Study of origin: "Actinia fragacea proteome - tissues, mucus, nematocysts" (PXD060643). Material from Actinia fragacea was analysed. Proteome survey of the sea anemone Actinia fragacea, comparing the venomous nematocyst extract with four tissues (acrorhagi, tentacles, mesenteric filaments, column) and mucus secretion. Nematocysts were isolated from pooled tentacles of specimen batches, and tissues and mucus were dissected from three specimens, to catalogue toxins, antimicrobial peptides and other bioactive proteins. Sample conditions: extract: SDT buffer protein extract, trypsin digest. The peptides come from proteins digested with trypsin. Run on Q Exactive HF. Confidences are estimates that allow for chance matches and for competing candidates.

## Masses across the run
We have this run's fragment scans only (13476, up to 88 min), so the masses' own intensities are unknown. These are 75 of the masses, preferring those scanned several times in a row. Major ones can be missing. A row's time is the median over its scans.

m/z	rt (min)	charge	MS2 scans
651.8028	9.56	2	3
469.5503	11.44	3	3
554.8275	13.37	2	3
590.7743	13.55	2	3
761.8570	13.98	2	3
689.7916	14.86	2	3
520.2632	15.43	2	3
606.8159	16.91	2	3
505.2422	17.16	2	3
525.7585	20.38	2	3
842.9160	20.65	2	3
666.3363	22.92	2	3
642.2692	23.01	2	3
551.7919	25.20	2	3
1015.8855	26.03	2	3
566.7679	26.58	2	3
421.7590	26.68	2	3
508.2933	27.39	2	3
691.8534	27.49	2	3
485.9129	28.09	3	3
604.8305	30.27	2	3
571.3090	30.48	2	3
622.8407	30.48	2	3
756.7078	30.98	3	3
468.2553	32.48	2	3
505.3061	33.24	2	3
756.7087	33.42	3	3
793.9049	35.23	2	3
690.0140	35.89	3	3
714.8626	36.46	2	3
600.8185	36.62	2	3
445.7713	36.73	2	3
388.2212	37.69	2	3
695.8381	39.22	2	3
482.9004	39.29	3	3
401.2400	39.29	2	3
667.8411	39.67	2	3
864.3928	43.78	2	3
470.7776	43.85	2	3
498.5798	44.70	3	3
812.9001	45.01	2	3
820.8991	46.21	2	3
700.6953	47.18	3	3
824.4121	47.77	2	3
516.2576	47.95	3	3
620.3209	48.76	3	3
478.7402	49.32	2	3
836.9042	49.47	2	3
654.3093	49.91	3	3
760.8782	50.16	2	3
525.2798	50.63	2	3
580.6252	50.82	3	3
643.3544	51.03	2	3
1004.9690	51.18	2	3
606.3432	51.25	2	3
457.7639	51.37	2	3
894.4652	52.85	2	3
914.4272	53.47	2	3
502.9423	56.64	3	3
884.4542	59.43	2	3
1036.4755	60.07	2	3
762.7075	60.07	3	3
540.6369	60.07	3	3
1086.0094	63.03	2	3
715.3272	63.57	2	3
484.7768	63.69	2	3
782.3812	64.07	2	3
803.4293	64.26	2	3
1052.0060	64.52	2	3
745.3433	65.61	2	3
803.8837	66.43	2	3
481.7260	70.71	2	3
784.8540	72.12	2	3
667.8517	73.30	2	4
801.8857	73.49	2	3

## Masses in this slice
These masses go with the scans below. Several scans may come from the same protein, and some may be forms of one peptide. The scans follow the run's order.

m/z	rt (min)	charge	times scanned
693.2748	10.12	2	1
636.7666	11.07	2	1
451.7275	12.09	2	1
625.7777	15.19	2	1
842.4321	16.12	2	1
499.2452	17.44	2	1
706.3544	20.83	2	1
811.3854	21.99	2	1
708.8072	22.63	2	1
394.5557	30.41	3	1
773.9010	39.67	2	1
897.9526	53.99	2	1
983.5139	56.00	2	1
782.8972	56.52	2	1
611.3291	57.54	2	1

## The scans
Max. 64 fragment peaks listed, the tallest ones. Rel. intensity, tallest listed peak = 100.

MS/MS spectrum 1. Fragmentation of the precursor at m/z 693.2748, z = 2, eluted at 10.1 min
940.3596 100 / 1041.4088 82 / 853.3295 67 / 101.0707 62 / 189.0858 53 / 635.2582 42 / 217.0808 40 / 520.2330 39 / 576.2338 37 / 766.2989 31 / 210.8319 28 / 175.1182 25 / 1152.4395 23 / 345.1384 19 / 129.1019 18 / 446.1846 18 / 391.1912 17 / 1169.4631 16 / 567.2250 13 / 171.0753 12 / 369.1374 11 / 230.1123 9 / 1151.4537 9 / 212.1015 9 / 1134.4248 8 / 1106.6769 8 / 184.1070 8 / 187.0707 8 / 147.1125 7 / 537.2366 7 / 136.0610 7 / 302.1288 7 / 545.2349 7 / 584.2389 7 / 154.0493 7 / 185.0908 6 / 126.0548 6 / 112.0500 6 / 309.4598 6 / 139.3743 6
Interpretation: SEQTSSMDESER
Match probability: 99%
Source protein: Caldesmon-like isoform X1 (LOC116296751, A0A6P8I7L5, Actinia tenebrosa)
What each peak is: y1 175.1182 | y3 391.1912 | y4 520.2330 | y5 635.2582 | y6 766.2989 | y7 853.3295 | y8 940.3596 | y9 1041.4088 | y10 1169.4631 | b2 217.0808 | b3 345.1384 | b4 446.1846 | y10-H2O 1151.4537 | y10-NH3 1152.4395 | y10-H2O++ 576.2338 | a2 189.0858 | internal QT-H2O 212.1015 | internal QT 230.1123 | immonium Q 101.0707

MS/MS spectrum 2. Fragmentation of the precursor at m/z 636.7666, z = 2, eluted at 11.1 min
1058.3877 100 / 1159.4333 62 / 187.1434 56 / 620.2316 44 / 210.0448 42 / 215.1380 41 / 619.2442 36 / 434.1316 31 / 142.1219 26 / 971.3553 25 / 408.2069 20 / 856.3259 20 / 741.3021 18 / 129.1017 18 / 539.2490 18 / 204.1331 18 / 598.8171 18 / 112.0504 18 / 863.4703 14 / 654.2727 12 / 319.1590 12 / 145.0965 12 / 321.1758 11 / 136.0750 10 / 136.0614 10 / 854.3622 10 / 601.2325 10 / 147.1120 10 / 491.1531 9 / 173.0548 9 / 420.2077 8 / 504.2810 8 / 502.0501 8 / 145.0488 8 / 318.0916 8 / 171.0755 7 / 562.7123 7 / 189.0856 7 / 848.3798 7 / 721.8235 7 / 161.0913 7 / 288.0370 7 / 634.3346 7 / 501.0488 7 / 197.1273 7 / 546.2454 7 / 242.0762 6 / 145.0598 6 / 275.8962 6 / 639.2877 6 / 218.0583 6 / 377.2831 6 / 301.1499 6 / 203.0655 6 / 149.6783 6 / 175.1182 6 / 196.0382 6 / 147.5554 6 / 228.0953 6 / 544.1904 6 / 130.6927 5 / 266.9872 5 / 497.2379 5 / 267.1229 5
Interpretation: ITSDDSDMSSSK
Match probability: 99%
Source protein: Caldesmon-like isoform X1 (LOC116296751, A0A6P8I7L5, Actinia tenebrosa)
What each peak is: y1 147.1120 | y3 321.1758 | y4 408.2069 | y5 539.2490 | y6 654.2727 | y7 741.3021 | y8 856.3259 | y9 971.3553 | y10 1058.3877 | y11 1159.4333 | b2 215.1380 | y1-H2O 129.1017 | b2-H2O 197.1273 | a2 187.1434 | internal TS-CO 161.0913 | internal TS-H2O 171.0755 | internal TS 189.0856 | internal SD 203.0655 | internal SDD 318.0916

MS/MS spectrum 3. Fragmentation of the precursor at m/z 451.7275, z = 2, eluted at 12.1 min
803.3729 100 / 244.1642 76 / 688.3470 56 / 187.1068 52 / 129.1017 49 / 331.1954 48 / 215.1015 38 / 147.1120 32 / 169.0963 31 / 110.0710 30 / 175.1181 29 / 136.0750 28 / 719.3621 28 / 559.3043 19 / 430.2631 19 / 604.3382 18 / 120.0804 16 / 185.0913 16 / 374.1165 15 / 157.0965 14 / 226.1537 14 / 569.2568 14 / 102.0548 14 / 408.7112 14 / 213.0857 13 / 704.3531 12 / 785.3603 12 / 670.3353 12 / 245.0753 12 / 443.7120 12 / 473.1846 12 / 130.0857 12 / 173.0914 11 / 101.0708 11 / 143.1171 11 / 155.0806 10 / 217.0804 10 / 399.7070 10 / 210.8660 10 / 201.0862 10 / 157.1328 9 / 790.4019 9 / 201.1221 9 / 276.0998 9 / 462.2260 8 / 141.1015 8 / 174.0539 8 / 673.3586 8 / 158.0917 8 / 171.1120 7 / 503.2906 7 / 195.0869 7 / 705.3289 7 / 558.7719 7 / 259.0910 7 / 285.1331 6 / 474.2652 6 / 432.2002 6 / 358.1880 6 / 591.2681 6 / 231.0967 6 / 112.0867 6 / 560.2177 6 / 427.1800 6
Interpretation: VDEEVSPK
Match probability: 99%
Source protein: Caldesmon-like isoform X1 (LOC116296751, A0A6P8I7L5, Actinia tenebrosa)
What each peak is: y1 147.1120 | y2 244.1642 | y3 331.1954 | y4 430.2631 | y5 559.3043 | y6 688.3470 | y7 803.3729 | b2 215.1015 | b4 473.1846 | y1-H2O 129.1017 | y1-NH3 130.0857 | y2-H2O 226.1537 | y6-H2O 670.3353 | y7-H2O 785.3603 | a2 187.1068 | internal SP-CO 157.0965 | internal SP 185.0913 | internal DE-CO 217.0804 | internal EE-CO 231.0967 | internal DE 245.0753 | internal EE 259.0910 | internal DEE 374.1165 | immonium E 102.0548

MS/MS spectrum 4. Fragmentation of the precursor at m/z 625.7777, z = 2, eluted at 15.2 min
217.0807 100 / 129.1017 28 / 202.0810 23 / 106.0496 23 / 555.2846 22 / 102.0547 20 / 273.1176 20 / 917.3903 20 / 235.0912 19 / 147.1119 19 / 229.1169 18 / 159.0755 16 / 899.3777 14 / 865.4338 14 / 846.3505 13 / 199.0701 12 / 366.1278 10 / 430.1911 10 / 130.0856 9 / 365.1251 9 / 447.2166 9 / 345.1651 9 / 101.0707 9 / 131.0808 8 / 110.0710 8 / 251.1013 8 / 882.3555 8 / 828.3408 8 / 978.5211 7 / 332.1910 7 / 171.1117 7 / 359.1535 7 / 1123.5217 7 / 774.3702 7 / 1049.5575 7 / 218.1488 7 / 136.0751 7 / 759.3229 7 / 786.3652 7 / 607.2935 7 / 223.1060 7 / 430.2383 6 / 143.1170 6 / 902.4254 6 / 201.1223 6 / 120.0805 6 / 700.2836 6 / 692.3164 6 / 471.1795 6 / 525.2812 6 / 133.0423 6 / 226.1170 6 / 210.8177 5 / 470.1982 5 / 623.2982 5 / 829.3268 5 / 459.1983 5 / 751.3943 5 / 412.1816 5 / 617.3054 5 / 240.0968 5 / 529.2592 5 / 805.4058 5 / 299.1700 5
Interpretation: SASNGATEQAVES
Match probability: 90%
Source protein: Neurofilament heavy polypeptide-like (LOC116292347, A0A6P8HI19, Actinia tenebrosa)
What each peak is: y1 106.0496 | y2 235.0912 | b2 159.0755 | b9 846.3505 | b10 917.3903 | y2-H2O 217.0807 | b6-H2O 470.1982 | b6-NH3 471.1795 | b8-H2O 700.2836 | b9-H2O 828.3408 | b9-NH3 829.3268 | b10-H2O 899.3777 | a2 131.0808 | internal ASN 273.1176 | internal QAV 299.1700 | internal TEQ 359.1535 | internal ATEQ 430.1911 | immonium Q 101.0707 | immonium E 102.0547

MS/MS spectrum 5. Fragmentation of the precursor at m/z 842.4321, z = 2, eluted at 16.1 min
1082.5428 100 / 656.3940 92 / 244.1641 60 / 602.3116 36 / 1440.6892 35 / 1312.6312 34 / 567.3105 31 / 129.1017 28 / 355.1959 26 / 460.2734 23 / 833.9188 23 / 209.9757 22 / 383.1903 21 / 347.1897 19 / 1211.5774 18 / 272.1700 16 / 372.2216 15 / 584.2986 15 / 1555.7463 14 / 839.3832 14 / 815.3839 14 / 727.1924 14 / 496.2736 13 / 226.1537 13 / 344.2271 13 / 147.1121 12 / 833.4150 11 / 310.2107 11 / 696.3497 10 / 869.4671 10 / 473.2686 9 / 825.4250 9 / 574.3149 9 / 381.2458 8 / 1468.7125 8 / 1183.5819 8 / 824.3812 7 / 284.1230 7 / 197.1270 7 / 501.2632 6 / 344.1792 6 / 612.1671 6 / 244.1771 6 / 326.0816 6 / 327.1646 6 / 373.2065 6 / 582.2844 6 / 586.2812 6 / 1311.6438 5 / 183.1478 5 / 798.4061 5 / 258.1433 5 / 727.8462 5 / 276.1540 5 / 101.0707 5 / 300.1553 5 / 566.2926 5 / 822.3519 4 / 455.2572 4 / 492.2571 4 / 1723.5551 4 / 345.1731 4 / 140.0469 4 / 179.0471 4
Interpretation: KSGVTEPAVNAEQEPK
Match probability: 99%
Source protein: Neurofilament heavy polypeptide-like (LOC116292347, A0A6P8HI19, Actinia tenebrosa)
What each peak is: y1 147.1121 | y2 244.1641 | y3 373.2065 | y4 501.2632 | y7 815.3839 | y10 1082.5428 | y11 1211.5774 | y12 1312.6312 | y14 1468.7125 | y15 1555.7463 | b4 372.2216 | b5 473.2686 | b6 602.3116 | b9 869.4671 | b10++ 492.2571 | b12 1183.5819 | b13 1311.6438 | b14 1440.6892 | y1-H2O 129.1017 | y2-H2O 226.1537 | b4-NH3 355.1959 | b5-H2O 455.2572 | b6-H2O 584.2986 | a4 344.2271 | a6 574.3149 | parent-H2O++ 833.4150 | parent-NH3++ 833.9188 | internal GVT 258.1433 | internal SGVT 345.1731 | internal PAVNAE 582.2844 | immonium Q 101.0707

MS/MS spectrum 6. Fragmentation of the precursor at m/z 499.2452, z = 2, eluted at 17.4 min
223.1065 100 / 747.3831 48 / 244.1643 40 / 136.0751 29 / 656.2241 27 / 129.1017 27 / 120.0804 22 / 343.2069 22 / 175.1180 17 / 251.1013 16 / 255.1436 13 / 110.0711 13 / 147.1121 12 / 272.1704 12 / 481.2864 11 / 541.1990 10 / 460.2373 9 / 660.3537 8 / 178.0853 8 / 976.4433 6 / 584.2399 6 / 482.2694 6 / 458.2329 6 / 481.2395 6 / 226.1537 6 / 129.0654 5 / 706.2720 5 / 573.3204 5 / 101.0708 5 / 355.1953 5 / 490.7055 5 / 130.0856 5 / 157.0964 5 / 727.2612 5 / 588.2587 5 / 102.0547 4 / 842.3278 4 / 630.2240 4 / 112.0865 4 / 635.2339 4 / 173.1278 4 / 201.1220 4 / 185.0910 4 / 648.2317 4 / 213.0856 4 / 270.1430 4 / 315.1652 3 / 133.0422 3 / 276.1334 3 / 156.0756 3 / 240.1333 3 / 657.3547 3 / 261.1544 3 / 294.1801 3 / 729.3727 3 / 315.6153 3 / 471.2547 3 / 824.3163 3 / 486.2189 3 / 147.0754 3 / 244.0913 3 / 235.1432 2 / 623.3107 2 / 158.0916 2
Interpretation: SYSSISEPK
Match probability: 99%
Source protein: Uncharacterized protein LOC116305672 (LOC116305672, A0A6P8IWP5, Actinia tenebrosa)
What each peak is: y1 147.1121 | y2 244.1643 | y4 460.2373 | y5 573.3204 | y6 660.3537 | y7 747.3831 | b2 251.1013 | y1-H2O 129.1017 | y1-NH3 130.0856 | y2-H2O 226.1537 | y3-H2O 355.1953 | y7-H2O 729.3727 | a2 223.1065 | internal SI-CO 173.1278 | internal SI 201.1220 | immonium E 102.0547 | immonium Y 136.0751

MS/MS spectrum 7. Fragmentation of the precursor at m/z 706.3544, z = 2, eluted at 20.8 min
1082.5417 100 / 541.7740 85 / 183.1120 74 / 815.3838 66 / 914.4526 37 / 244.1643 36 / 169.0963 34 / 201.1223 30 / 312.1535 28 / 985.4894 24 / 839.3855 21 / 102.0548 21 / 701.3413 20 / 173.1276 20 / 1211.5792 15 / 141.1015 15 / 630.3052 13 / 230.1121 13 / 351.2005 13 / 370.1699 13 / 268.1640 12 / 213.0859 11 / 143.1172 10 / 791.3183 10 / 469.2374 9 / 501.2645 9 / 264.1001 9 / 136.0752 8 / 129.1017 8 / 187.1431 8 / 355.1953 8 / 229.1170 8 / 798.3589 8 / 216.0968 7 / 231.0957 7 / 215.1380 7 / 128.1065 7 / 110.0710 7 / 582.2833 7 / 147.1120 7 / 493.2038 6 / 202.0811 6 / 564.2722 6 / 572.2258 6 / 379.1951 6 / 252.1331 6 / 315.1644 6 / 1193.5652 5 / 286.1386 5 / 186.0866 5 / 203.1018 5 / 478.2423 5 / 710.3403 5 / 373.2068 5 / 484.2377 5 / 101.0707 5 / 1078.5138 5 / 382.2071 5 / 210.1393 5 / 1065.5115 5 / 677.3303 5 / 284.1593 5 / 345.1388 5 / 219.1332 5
Against scan 5, this peptide measures about 272.16 Da lighter. Shared peaks include that scan's y1, y2, y3, y4, y7, y10 and y11.
Interpretation: VTEPAVNAEQEPK
Match probability: 99%
Source protein: Neurofilament heavy polypeptide-like (LOC116292347, A0A6P8HI19, Actinia tenebrosa)
What each peak is: y1 147.1120 | y2 244.1643 | y3 373.2068 | y4 501.2645 | y5 630.3052 | y6 701.3413 | y7 815.3838 | y8 914.4526 | y9 985.4894 | y10 1082.5417 | y10++ 541.7740 | y11 1211.5792 | b2 201.1223 | y1-H2O 129.1017 | y3-H2O 355.1953 | y4-NH3 484.2377 | y7-NH3 798.3589 | y10-NH3 1065.5115 | y11-H2O 1193.5652 | b2-H2O 183.1120 | b3-H2O 312.1535 | a2 173.1276 | internal PA-CO 141.1015 | internal PA 169.0963 | internal NA 186.0866 | internal TE-CO 203.1018 | internal TE-H2O 213.0859 | internal TE 231.0957 | internal PAV 268.1640 | internal PAVN 382.2071 | internal PAVNAE 582.2833 | immonium Q 101.0707 | immonium E 102.0548

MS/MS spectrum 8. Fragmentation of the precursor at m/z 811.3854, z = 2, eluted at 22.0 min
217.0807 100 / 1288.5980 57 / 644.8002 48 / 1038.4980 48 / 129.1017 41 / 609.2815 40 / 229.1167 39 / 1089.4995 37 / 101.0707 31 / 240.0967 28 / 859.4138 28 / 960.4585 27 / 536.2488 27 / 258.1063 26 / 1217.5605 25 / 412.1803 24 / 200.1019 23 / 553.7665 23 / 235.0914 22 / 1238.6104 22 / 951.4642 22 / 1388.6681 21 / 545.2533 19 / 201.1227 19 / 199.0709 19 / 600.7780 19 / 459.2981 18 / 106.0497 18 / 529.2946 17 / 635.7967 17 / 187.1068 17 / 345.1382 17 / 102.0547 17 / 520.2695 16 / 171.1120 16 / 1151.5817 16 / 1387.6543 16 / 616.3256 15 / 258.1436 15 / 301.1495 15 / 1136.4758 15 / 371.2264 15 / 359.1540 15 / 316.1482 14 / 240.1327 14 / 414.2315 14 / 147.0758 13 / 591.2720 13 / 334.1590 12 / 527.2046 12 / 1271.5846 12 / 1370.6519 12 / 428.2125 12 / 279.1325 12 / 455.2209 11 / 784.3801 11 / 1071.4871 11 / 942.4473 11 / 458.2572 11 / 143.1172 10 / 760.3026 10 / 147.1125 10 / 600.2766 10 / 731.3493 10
Compared with scan 4, this peptide measures about 371.22 Da heavier. Recurring here: scan 4's y1 and y2. Moved by the same mass: scan 4's b9 to 1217.5605 (b12 here), b10 to 1288.5980 (b13 here).
Interpretation: KELSASN(deam)GATEQAVES
Match probability: 98%
Source protein: Neurofilament heavy polypeptide-like (LOC116292347, A0A6P8HI19, Actinia tenebrosa)
What each peak is: y1 106.0497 | y2 235.0914 | y3 334.1590 | b2 258.1436 | b3 371.2264 | b4 458.2572 | b5 529.2946 | b6 616.3256 | b7 731.3493 | b9 859.4138 | b10 960.4585 | b11 1089.4995 | b11++ 545.2533 | b12 1217.5605 | b12++ 609.2815 | b13 1288.5980 | b13++ 644.8002 | b14 1387.6543 | y2-H2O 217.0807 | y3-H2O 316.1482 | b2-H2O 240.1327 | b10-H2O 942.4473 | b11-H2O 1071.4871 | b11-H2O++ 536.2488 | b12-H2O++ 600.2766 | b13-H2O++ 635.7967 | internal AV-CO 143.1172 | internal AV 171.1120 | internal QA 200.1019 | internal LS 201.1227 | internal VE 229.1167 | internal EQ-H2O 240.0967 | internal EQ 258.1063 | internal N(deam)GAT 345.1382 | internal TEQ 359.1540 | internal EQAV 428.2125 | immonium Q 101.0707 | immonium E 102.0547 | b14 isotope 1388.6681

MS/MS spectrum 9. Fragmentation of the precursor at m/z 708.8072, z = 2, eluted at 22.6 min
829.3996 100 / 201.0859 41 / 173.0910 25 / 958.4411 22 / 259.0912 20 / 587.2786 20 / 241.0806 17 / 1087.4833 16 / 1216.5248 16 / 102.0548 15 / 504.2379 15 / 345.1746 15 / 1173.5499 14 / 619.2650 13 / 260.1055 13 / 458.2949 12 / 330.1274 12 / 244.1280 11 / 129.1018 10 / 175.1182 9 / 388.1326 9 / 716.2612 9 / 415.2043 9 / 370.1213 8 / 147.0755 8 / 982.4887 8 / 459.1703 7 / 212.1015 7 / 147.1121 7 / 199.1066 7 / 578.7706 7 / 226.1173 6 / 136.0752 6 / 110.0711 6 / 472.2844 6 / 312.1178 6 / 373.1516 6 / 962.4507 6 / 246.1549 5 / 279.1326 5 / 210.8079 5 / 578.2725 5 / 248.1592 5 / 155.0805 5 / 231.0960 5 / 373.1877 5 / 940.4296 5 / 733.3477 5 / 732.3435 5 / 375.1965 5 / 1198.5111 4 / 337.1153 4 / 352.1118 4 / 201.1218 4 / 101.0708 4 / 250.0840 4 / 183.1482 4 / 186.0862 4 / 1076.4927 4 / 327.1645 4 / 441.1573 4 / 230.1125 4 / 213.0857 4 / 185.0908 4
Interpretation: AEEEEPLDEEAR
Match probability: 99%
Source protein: Caldesmon-like isoform X1 (LOC116296751, A0A6P8I7L5, Actinia tenebrosa)
What each peak is: y1 175.1182 | y2 246.1549 | y3 375.1965 | y4 504.2379 | y5 619.2650 | y6 732.3435 | y7 829.3996 | y7++ 415.2043 | y8 958.4411 | y9 1087.4833 | y10 1216.5248 | b2 201.0859 | b3 330.1274 | b4 459.1703 | y8-H2O 940.4296 | y10-H2O 1198.5111 | b3-H2O 312.1178 | b4-H2O 441.1573 | a2 173.0910 | internal EE-CO 231.0960 | internal EE-H2O 241.0806 | internal EE 259.0912 | internal EEE-H2O 370.1213 | internal EEE 388.1326 | immonium E 102.0548

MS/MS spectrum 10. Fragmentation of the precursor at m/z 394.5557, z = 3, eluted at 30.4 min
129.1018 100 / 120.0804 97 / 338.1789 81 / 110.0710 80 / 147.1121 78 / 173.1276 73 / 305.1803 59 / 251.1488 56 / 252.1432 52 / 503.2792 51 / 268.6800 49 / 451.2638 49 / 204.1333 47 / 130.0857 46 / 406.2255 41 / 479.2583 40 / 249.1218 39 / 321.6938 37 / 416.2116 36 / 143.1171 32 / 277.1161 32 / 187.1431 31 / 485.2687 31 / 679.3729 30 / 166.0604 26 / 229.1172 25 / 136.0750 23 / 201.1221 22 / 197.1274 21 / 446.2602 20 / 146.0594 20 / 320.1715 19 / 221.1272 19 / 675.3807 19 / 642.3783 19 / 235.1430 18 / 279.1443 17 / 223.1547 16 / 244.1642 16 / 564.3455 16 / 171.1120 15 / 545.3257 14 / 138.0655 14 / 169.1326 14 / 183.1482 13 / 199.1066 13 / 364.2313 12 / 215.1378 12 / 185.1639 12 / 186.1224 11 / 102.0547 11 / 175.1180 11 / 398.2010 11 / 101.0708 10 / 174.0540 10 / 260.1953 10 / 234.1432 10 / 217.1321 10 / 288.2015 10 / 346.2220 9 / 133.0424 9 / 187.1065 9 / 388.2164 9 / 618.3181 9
Interpretation: SIHLLDPTTGK
Match probability: 99%
Source protein: Regucalcin (LOC116305992, A0A6P8IXH6, Actinia tenebrosa)
What each peak is: y1 147.1121 | y2 204.1333 | y3 305.1803 | y4 406.2255 | y5 503.2792 | y5++ 252.1432 | b2 201.1221 | b3 338.1789 | b4 451.2638 | b5 564.3455 | b6 679.3729 | y1-H2O 129.1018 | y1-NH3 130.0857 | y2-H2O 186.1224 | y2-NH3 187.1065 | y4-H2O 388.2164 | y5-H2O 485.2687 | b3-H2O 320.1715 | b4-H2O++ 217.1321 | a2 173.1276 | internal PT-CO 171.1120 | internal PT 199.1066 | internal IH-CO 223.1547 | internal LD 229.1172 | internal IH 251.1488 | internal IHL 364.2313 | internal HLLD 479.2583 | immonium H 110.0710

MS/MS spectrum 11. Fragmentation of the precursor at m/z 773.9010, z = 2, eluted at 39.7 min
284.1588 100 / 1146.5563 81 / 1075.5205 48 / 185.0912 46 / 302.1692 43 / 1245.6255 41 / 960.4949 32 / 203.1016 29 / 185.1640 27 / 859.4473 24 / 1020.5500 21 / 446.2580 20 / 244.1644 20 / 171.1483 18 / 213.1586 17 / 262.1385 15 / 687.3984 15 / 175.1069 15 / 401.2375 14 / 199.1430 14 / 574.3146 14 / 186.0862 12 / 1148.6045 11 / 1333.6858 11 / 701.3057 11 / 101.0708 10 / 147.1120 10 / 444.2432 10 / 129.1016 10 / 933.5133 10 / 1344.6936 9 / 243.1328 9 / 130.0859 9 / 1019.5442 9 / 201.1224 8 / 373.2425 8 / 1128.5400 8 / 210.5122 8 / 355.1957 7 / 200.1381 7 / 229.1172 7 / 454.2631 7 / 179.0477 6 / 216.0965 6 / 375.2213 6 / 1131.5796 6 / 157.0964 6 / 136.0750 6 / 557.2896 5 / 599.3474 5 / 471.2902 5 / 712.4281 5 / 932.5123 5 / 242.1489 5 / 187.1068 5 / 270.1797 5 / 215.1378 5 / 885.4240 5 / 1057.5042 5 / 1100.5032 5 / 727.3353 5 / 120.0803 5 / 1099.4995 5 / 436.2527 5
Interpretation: TTVVADTGDIQAIDK
Match probability: 99%
Source protein: Transaldolase (LOC116300238, A0A6P8IA19, Actinia tenebrosa)
What each peak is: y1 147.1120 | y2 262.1385 | y3 375.2213 | y4 446.2580 | y5 574.3146 | y6 687.3984 | y8 859.4473 | y9 960.4949 | y10 1075.5205 | y11 1146.5563 | y12 1245.6255 | y13 1344.6936 | b2 203.1016 | b3 302.1692 | b4 401.2375 | y1-H2O 129.1016 | y1-NH3 130.0859 | y5-NH3 557.2896 | y10-H2O 1057.5042 | y11-H2O 1128.5400 | b2-H2O 185.0912 | b3-H2O 284.1588 | b5-H2O 454.2631 | a2 175.1069 | a4 373.2425 | internal VV-CO 171.1483 | internal VV 199.1430 | internal TV 201.1224 | internal DI 229.1172 | internal IQ 242.1489 | internal VVA 270.1797 | immonium Q 101.0708

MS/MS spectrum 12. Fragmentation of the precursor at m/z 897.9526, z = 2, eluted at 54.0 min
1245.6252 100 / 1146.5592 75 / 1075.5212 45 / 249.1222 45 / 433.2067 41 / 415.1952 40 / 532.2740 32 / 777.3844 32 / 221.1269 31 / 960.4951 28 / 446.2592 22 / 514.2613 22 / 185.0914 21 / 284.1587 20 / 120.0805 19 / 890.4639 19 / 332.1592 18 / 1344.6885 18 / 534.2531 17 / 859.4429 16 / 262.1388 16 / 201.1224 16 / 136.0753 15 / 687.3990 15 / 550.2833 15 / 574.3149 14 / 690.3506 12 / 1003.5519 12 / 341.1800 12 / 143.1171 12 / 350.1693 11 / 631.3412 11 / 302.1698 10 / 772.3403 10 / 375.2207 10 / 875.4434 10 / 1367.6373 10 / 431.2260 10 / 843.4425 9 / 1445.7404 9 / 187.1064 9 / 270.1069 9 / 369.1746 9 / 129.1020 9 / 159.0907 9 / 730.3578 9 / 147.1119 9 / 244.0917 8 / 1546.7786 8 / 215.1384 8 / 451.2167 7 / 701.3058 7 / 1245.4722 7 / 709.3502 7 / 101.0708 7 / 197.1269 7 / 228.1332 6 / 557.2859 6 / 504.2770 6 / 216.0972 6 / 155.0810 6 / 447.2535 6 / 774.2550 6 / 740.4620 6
Relative to scan 11, this peptide measures about 248.10 Da heavier. Recurring here: that scan's y5, y6, y8, y9, y10, y11, y12 and y13. Shifted by that mass: that scan's b2 to 451.2167 (b4 here), b3 to 550.2833 (b5 here).
Interpretation: TFTTVVADTGDIQAIDK
Match probability: 90%
Source protein: Transaldolase (LOC116300238, A0A6P8IA19, Actinia tenebrosa)
What each peak is: y1 147.1119 | y2 262.1388 | y3 375.2207 | y4 446.2592 | y5 574.3149 | y6 687.3990 | y8 859.4429 | y9 960.4951 | y10 1075.5212 | y11 1146.5592 | y12 1245.6252 | y13 1344.6885 | y14 1445.7404 | y15 1546.7786 | b2 249.1222 | b3 350.1693 | b4 451.2167 | b5 550.2833 | y1-H2O 129.1020 | y5-NH3 557.2859 | b3-H2O 332.1592 | b4-H2O 433.2067 | b5-H2O 532.2740 | b6-H2O 631.3412 | a2 221.1269 | internal TV 201.1224 | internal TTV-H2O 284.1587 | internal TTV 302.1698 | immonium Q 101.0708 | immonium F 120.0805

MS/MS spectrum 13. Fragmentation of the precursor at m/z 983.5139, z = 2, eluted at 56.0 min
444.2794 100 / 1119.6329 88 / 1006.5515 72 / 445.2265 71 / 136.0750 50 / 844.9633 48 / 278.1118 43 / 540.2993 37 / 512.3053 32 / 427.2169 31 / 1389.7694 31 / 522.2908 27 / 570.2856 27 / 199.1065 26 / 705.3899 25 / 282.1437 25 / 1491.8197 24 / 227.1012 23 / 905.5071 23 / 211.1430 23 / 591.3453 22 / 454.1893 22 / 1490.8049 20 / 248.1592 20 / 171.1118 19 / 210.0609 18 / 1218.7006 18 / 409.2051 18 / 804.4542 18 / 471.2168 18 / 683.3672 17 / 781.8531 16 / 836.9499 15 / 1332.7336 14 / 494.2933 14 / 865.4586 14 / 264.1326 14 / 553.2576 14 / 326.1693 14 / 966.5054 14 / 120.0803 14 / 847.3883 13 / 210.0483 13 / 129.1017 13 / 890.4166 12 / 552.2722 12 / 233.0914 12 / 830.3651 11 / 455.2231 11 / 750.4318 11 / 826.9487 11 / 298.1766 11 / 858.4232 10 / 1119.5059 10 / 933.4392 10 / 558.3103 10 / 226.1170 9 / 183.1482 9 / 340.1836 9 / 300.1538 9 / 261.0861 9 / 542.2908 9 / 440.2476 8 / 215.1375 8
Interpretation: YNPTTGNVITTVNFPVTK
Match probability: 99%
Source protein: Regucalcin (LOC116305992, A0A6P8IXH6, Actinia tenebrosa)
What each peak is: y2 248.1592 | y4 444.2794 | y5 591.3453 | y6 705.3899 | y7 804.4542 | y8 905.5071 | y9 1006.5515 | y10 1119.6329 | y11 1218.7006 | y12 1332.7336 | y13 1389.7694 | y14 1490.8049 | y16++ 844.9633 | b2 278.1118 | b8 847.3883 | y1-H2O 129.1017 | b2-NH3 261.0861 | b8-NH3 830.3651 | internal PT-CO 171.1118 | internal PT 199.1065 | internal IT 215.1375 | internal PTT-H2O 282.1437 | internal PVT 298.1766 | internal PTT 300.1538 | internal PTTGN 471.2168 | internal PTTGNV 570.2856 | immonium F 120.0803 | immonium Y 136.0750 | y14 isotope 1491.8197

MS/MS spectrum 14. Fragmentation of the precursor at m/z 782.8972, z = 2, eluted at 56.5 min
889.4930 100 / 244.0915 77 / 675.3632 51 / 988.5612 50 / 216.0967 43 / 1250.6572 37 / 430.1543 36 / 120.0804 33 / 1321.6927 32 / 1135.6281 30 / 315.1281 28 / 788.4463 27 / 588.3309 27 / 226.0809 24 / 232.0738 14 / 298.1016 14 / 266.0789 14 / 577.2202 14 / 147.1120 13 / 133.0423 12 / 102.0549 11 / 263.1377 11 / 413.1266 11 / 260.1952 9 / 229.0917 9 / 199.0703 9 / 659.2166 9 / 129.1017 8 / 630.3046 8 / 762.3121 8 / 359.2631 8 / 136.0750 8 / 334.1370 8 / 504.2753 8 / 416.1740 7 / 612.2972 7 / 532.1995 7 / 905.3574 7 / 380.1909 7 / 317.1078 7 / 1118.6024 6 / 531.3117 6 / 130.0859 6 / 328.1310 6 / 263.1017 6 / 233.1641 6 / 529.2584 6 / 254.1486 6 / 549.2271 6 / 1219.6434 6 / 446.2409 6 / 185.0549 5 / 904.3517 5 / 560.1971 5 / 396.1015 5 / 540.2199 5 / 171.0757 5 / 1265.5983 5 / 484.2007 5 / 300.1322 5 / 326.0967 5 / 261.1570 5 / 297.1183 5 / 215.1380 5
Interpretation: NEADFVTLSGGDVLK
Match probability: 99%
Source protein: Melanotransferrin-like (LOC116303713, A0A6P8IS45, Actinia tenebrosa)
What each peak is: y1 147.1120 | y2 260.1952 | y3 359.2631 | y5 531.3117 | y6 588.3309 | y7 675.3632 | y8 788.4463 | y9 889.4930 | y10 988.5612 | y11 1135.6281 | y12 1250.6572 | y13 1321.6927 | b2 244.0915 | b3 315.1281 | b4 430.1543 | b5 577.2202 | y1-H2O 129.1017 | y1-NH3 130.0859 | y11-NH3 1118.6024 | b2-H2O 226.0809 | b3-H2O 297.1183 | b3-NH3 298.1016 | b4-NH3 413.1266 | b5-NH3 560.1971 | a2 216.0967 | a5 549.2271 | internal TL 215.1380 | internal DF 263.1017 | internal SGGD 317.1078 | internal ADF 334.1370 | immonium E 102.0549 | immonium F 120.0804

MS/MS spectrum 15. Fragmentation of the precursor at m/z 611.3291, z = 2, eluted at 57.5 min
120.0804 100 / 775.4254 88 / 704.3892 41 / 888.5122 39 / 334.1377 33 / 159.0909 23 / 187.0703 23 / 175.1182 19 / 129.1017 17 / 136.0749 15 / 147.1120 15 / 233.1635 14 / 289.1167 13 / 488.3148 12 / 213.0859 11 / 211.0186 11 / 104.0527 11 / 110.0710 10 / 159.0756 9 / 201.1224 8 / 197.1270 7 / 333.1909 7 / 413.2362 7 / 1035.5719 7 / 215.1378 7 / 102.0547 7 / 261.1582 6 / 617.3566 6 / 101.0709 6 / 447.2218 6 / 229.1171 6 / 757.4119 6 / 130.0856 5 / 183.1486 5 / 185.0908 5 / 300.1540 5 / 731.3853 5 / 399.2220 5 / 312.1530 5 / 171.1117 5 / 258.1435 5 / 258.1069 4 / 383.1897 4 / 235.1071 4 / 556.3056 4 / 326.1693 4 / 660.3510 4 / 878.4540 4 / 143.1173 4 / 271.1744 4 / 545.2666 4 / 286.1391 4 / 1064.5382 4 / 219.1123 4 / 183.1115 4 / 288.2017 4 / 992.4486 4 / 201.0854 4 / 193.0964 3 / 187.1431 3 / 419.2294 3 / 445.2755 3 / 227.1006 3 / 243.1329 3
Interpretation: DAFLASESLIR
Match probability: 99%
Source protein: Ribosomal protein (LOC116298102, A0A6P8IAQ9, Actinia tenebrosa)
What each peak is: y1 175.1182 | y2 288.2017 | y4 488.3148 | y5 617.3566 | y6 704.3892 | y7 775.4254 | y8 888.5122 | y9 1035.5719 | b2 187.0703 | b3 334.1377 | b4 447.2218 | y2-NH3 271.1744 | y7-H2O 757.4119 | a2 159.0756 | a4 419.2294 | internal SL-H2O 183.1115 | internal SL 201.1224 | internal AF 219.1123 | internal FL-CO 233.1635 | internal FL 261.1582 | immonium E 102.0547 | immonium F 120.0804

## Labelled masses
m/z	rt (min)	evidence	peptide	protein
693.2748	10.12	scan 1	SEQTSSMDESER	Caldesmon-like isoform X1 (A0A6P8I7L5)
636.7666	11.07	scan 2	ITSDDSDMSSSK	Caldesmon-like isoform X1 (A0A6P8I7L5)
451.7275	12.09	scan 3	VDEEVSPK	Caldesmon-like isoform X1 (A0A6P8I7L5)
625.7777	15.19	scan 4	SASNGATEQAVES	Neurofilament heavy polypeptide-like (A0A6P8HI19)
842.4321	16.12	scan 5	KSGVTEPAVNAEQEPK	Neurofilament heavy polypeptide-like (A0A6P8HI19)
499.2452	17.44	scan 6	SYSSISEPK	Uncharacterized protein LOC116305672 (A0A6P8IWP5)
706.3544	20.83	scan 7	VTEPAVNAEQEPK	Neurofilament heavy polypeptide-like (A0A6P8HI19)
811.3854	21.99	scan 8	KELSASN(deam)GATEQAVES	Neurofilament heavy polypeptide-like (A0A6P8HI19)
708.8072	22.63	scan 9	AEEEEPLDEEAR	Caldesmon-like isoform X1 (A0A6P8I7L5)
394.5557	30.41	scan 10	SIHLLDPTTGK	Regucalcin (A0A6P8IXH6)
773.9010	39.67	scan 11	TTVVADTGDIQAIDK	Transaldolase (A0A6P8IA19)
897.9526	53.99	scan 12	TFTTVVADTGDIQAIDK	Transaldolase (A0A6P8IA19)
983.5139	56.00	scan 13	YNPTTGNVITTVNFPVTK	Regucalcin (A0A6P8IXH6)
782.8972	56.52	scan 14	NEADFVTLSGGDVLK	Melanotransferrin-like (A0A6P8IS45)
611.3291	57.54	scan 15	DAFLASESLIR	Ribosomal protein (A0A6P8IAQ9)

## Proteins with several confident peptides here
- Scans 1, 2, 3 and 9: 4 peptides of Caldesmon-like isoform X1 (LOC116296751, A0A6P8I7L5, Actinia tenebrosa). These scans cover residues 332-339, 625-636, 677-688 and 779-790 of its 956 residues.
- Scans 4, 5, 7 and 8: 4 peptides of Neurofilament heavy polypeptide-like (LOC116292347, A0A6P8HI19, Actinia tenebrosa). These scans cover residues 91-106 and 124-139 of its 139 residues.
- Scans 10 and 13: 2 peptides of Regucalcin (LOC116305992, A0A6P8IXH6, Actinia tenebrosa). These scans cover residues 38-48 and 228-245 of its 300 residues.
- Scans 11 and 12: 2 peptides of Transaldolase (LOC116300238, A0A6P8IA19, Actinia tenebrosa). These scans cover residues 10-26 of its 322 residues.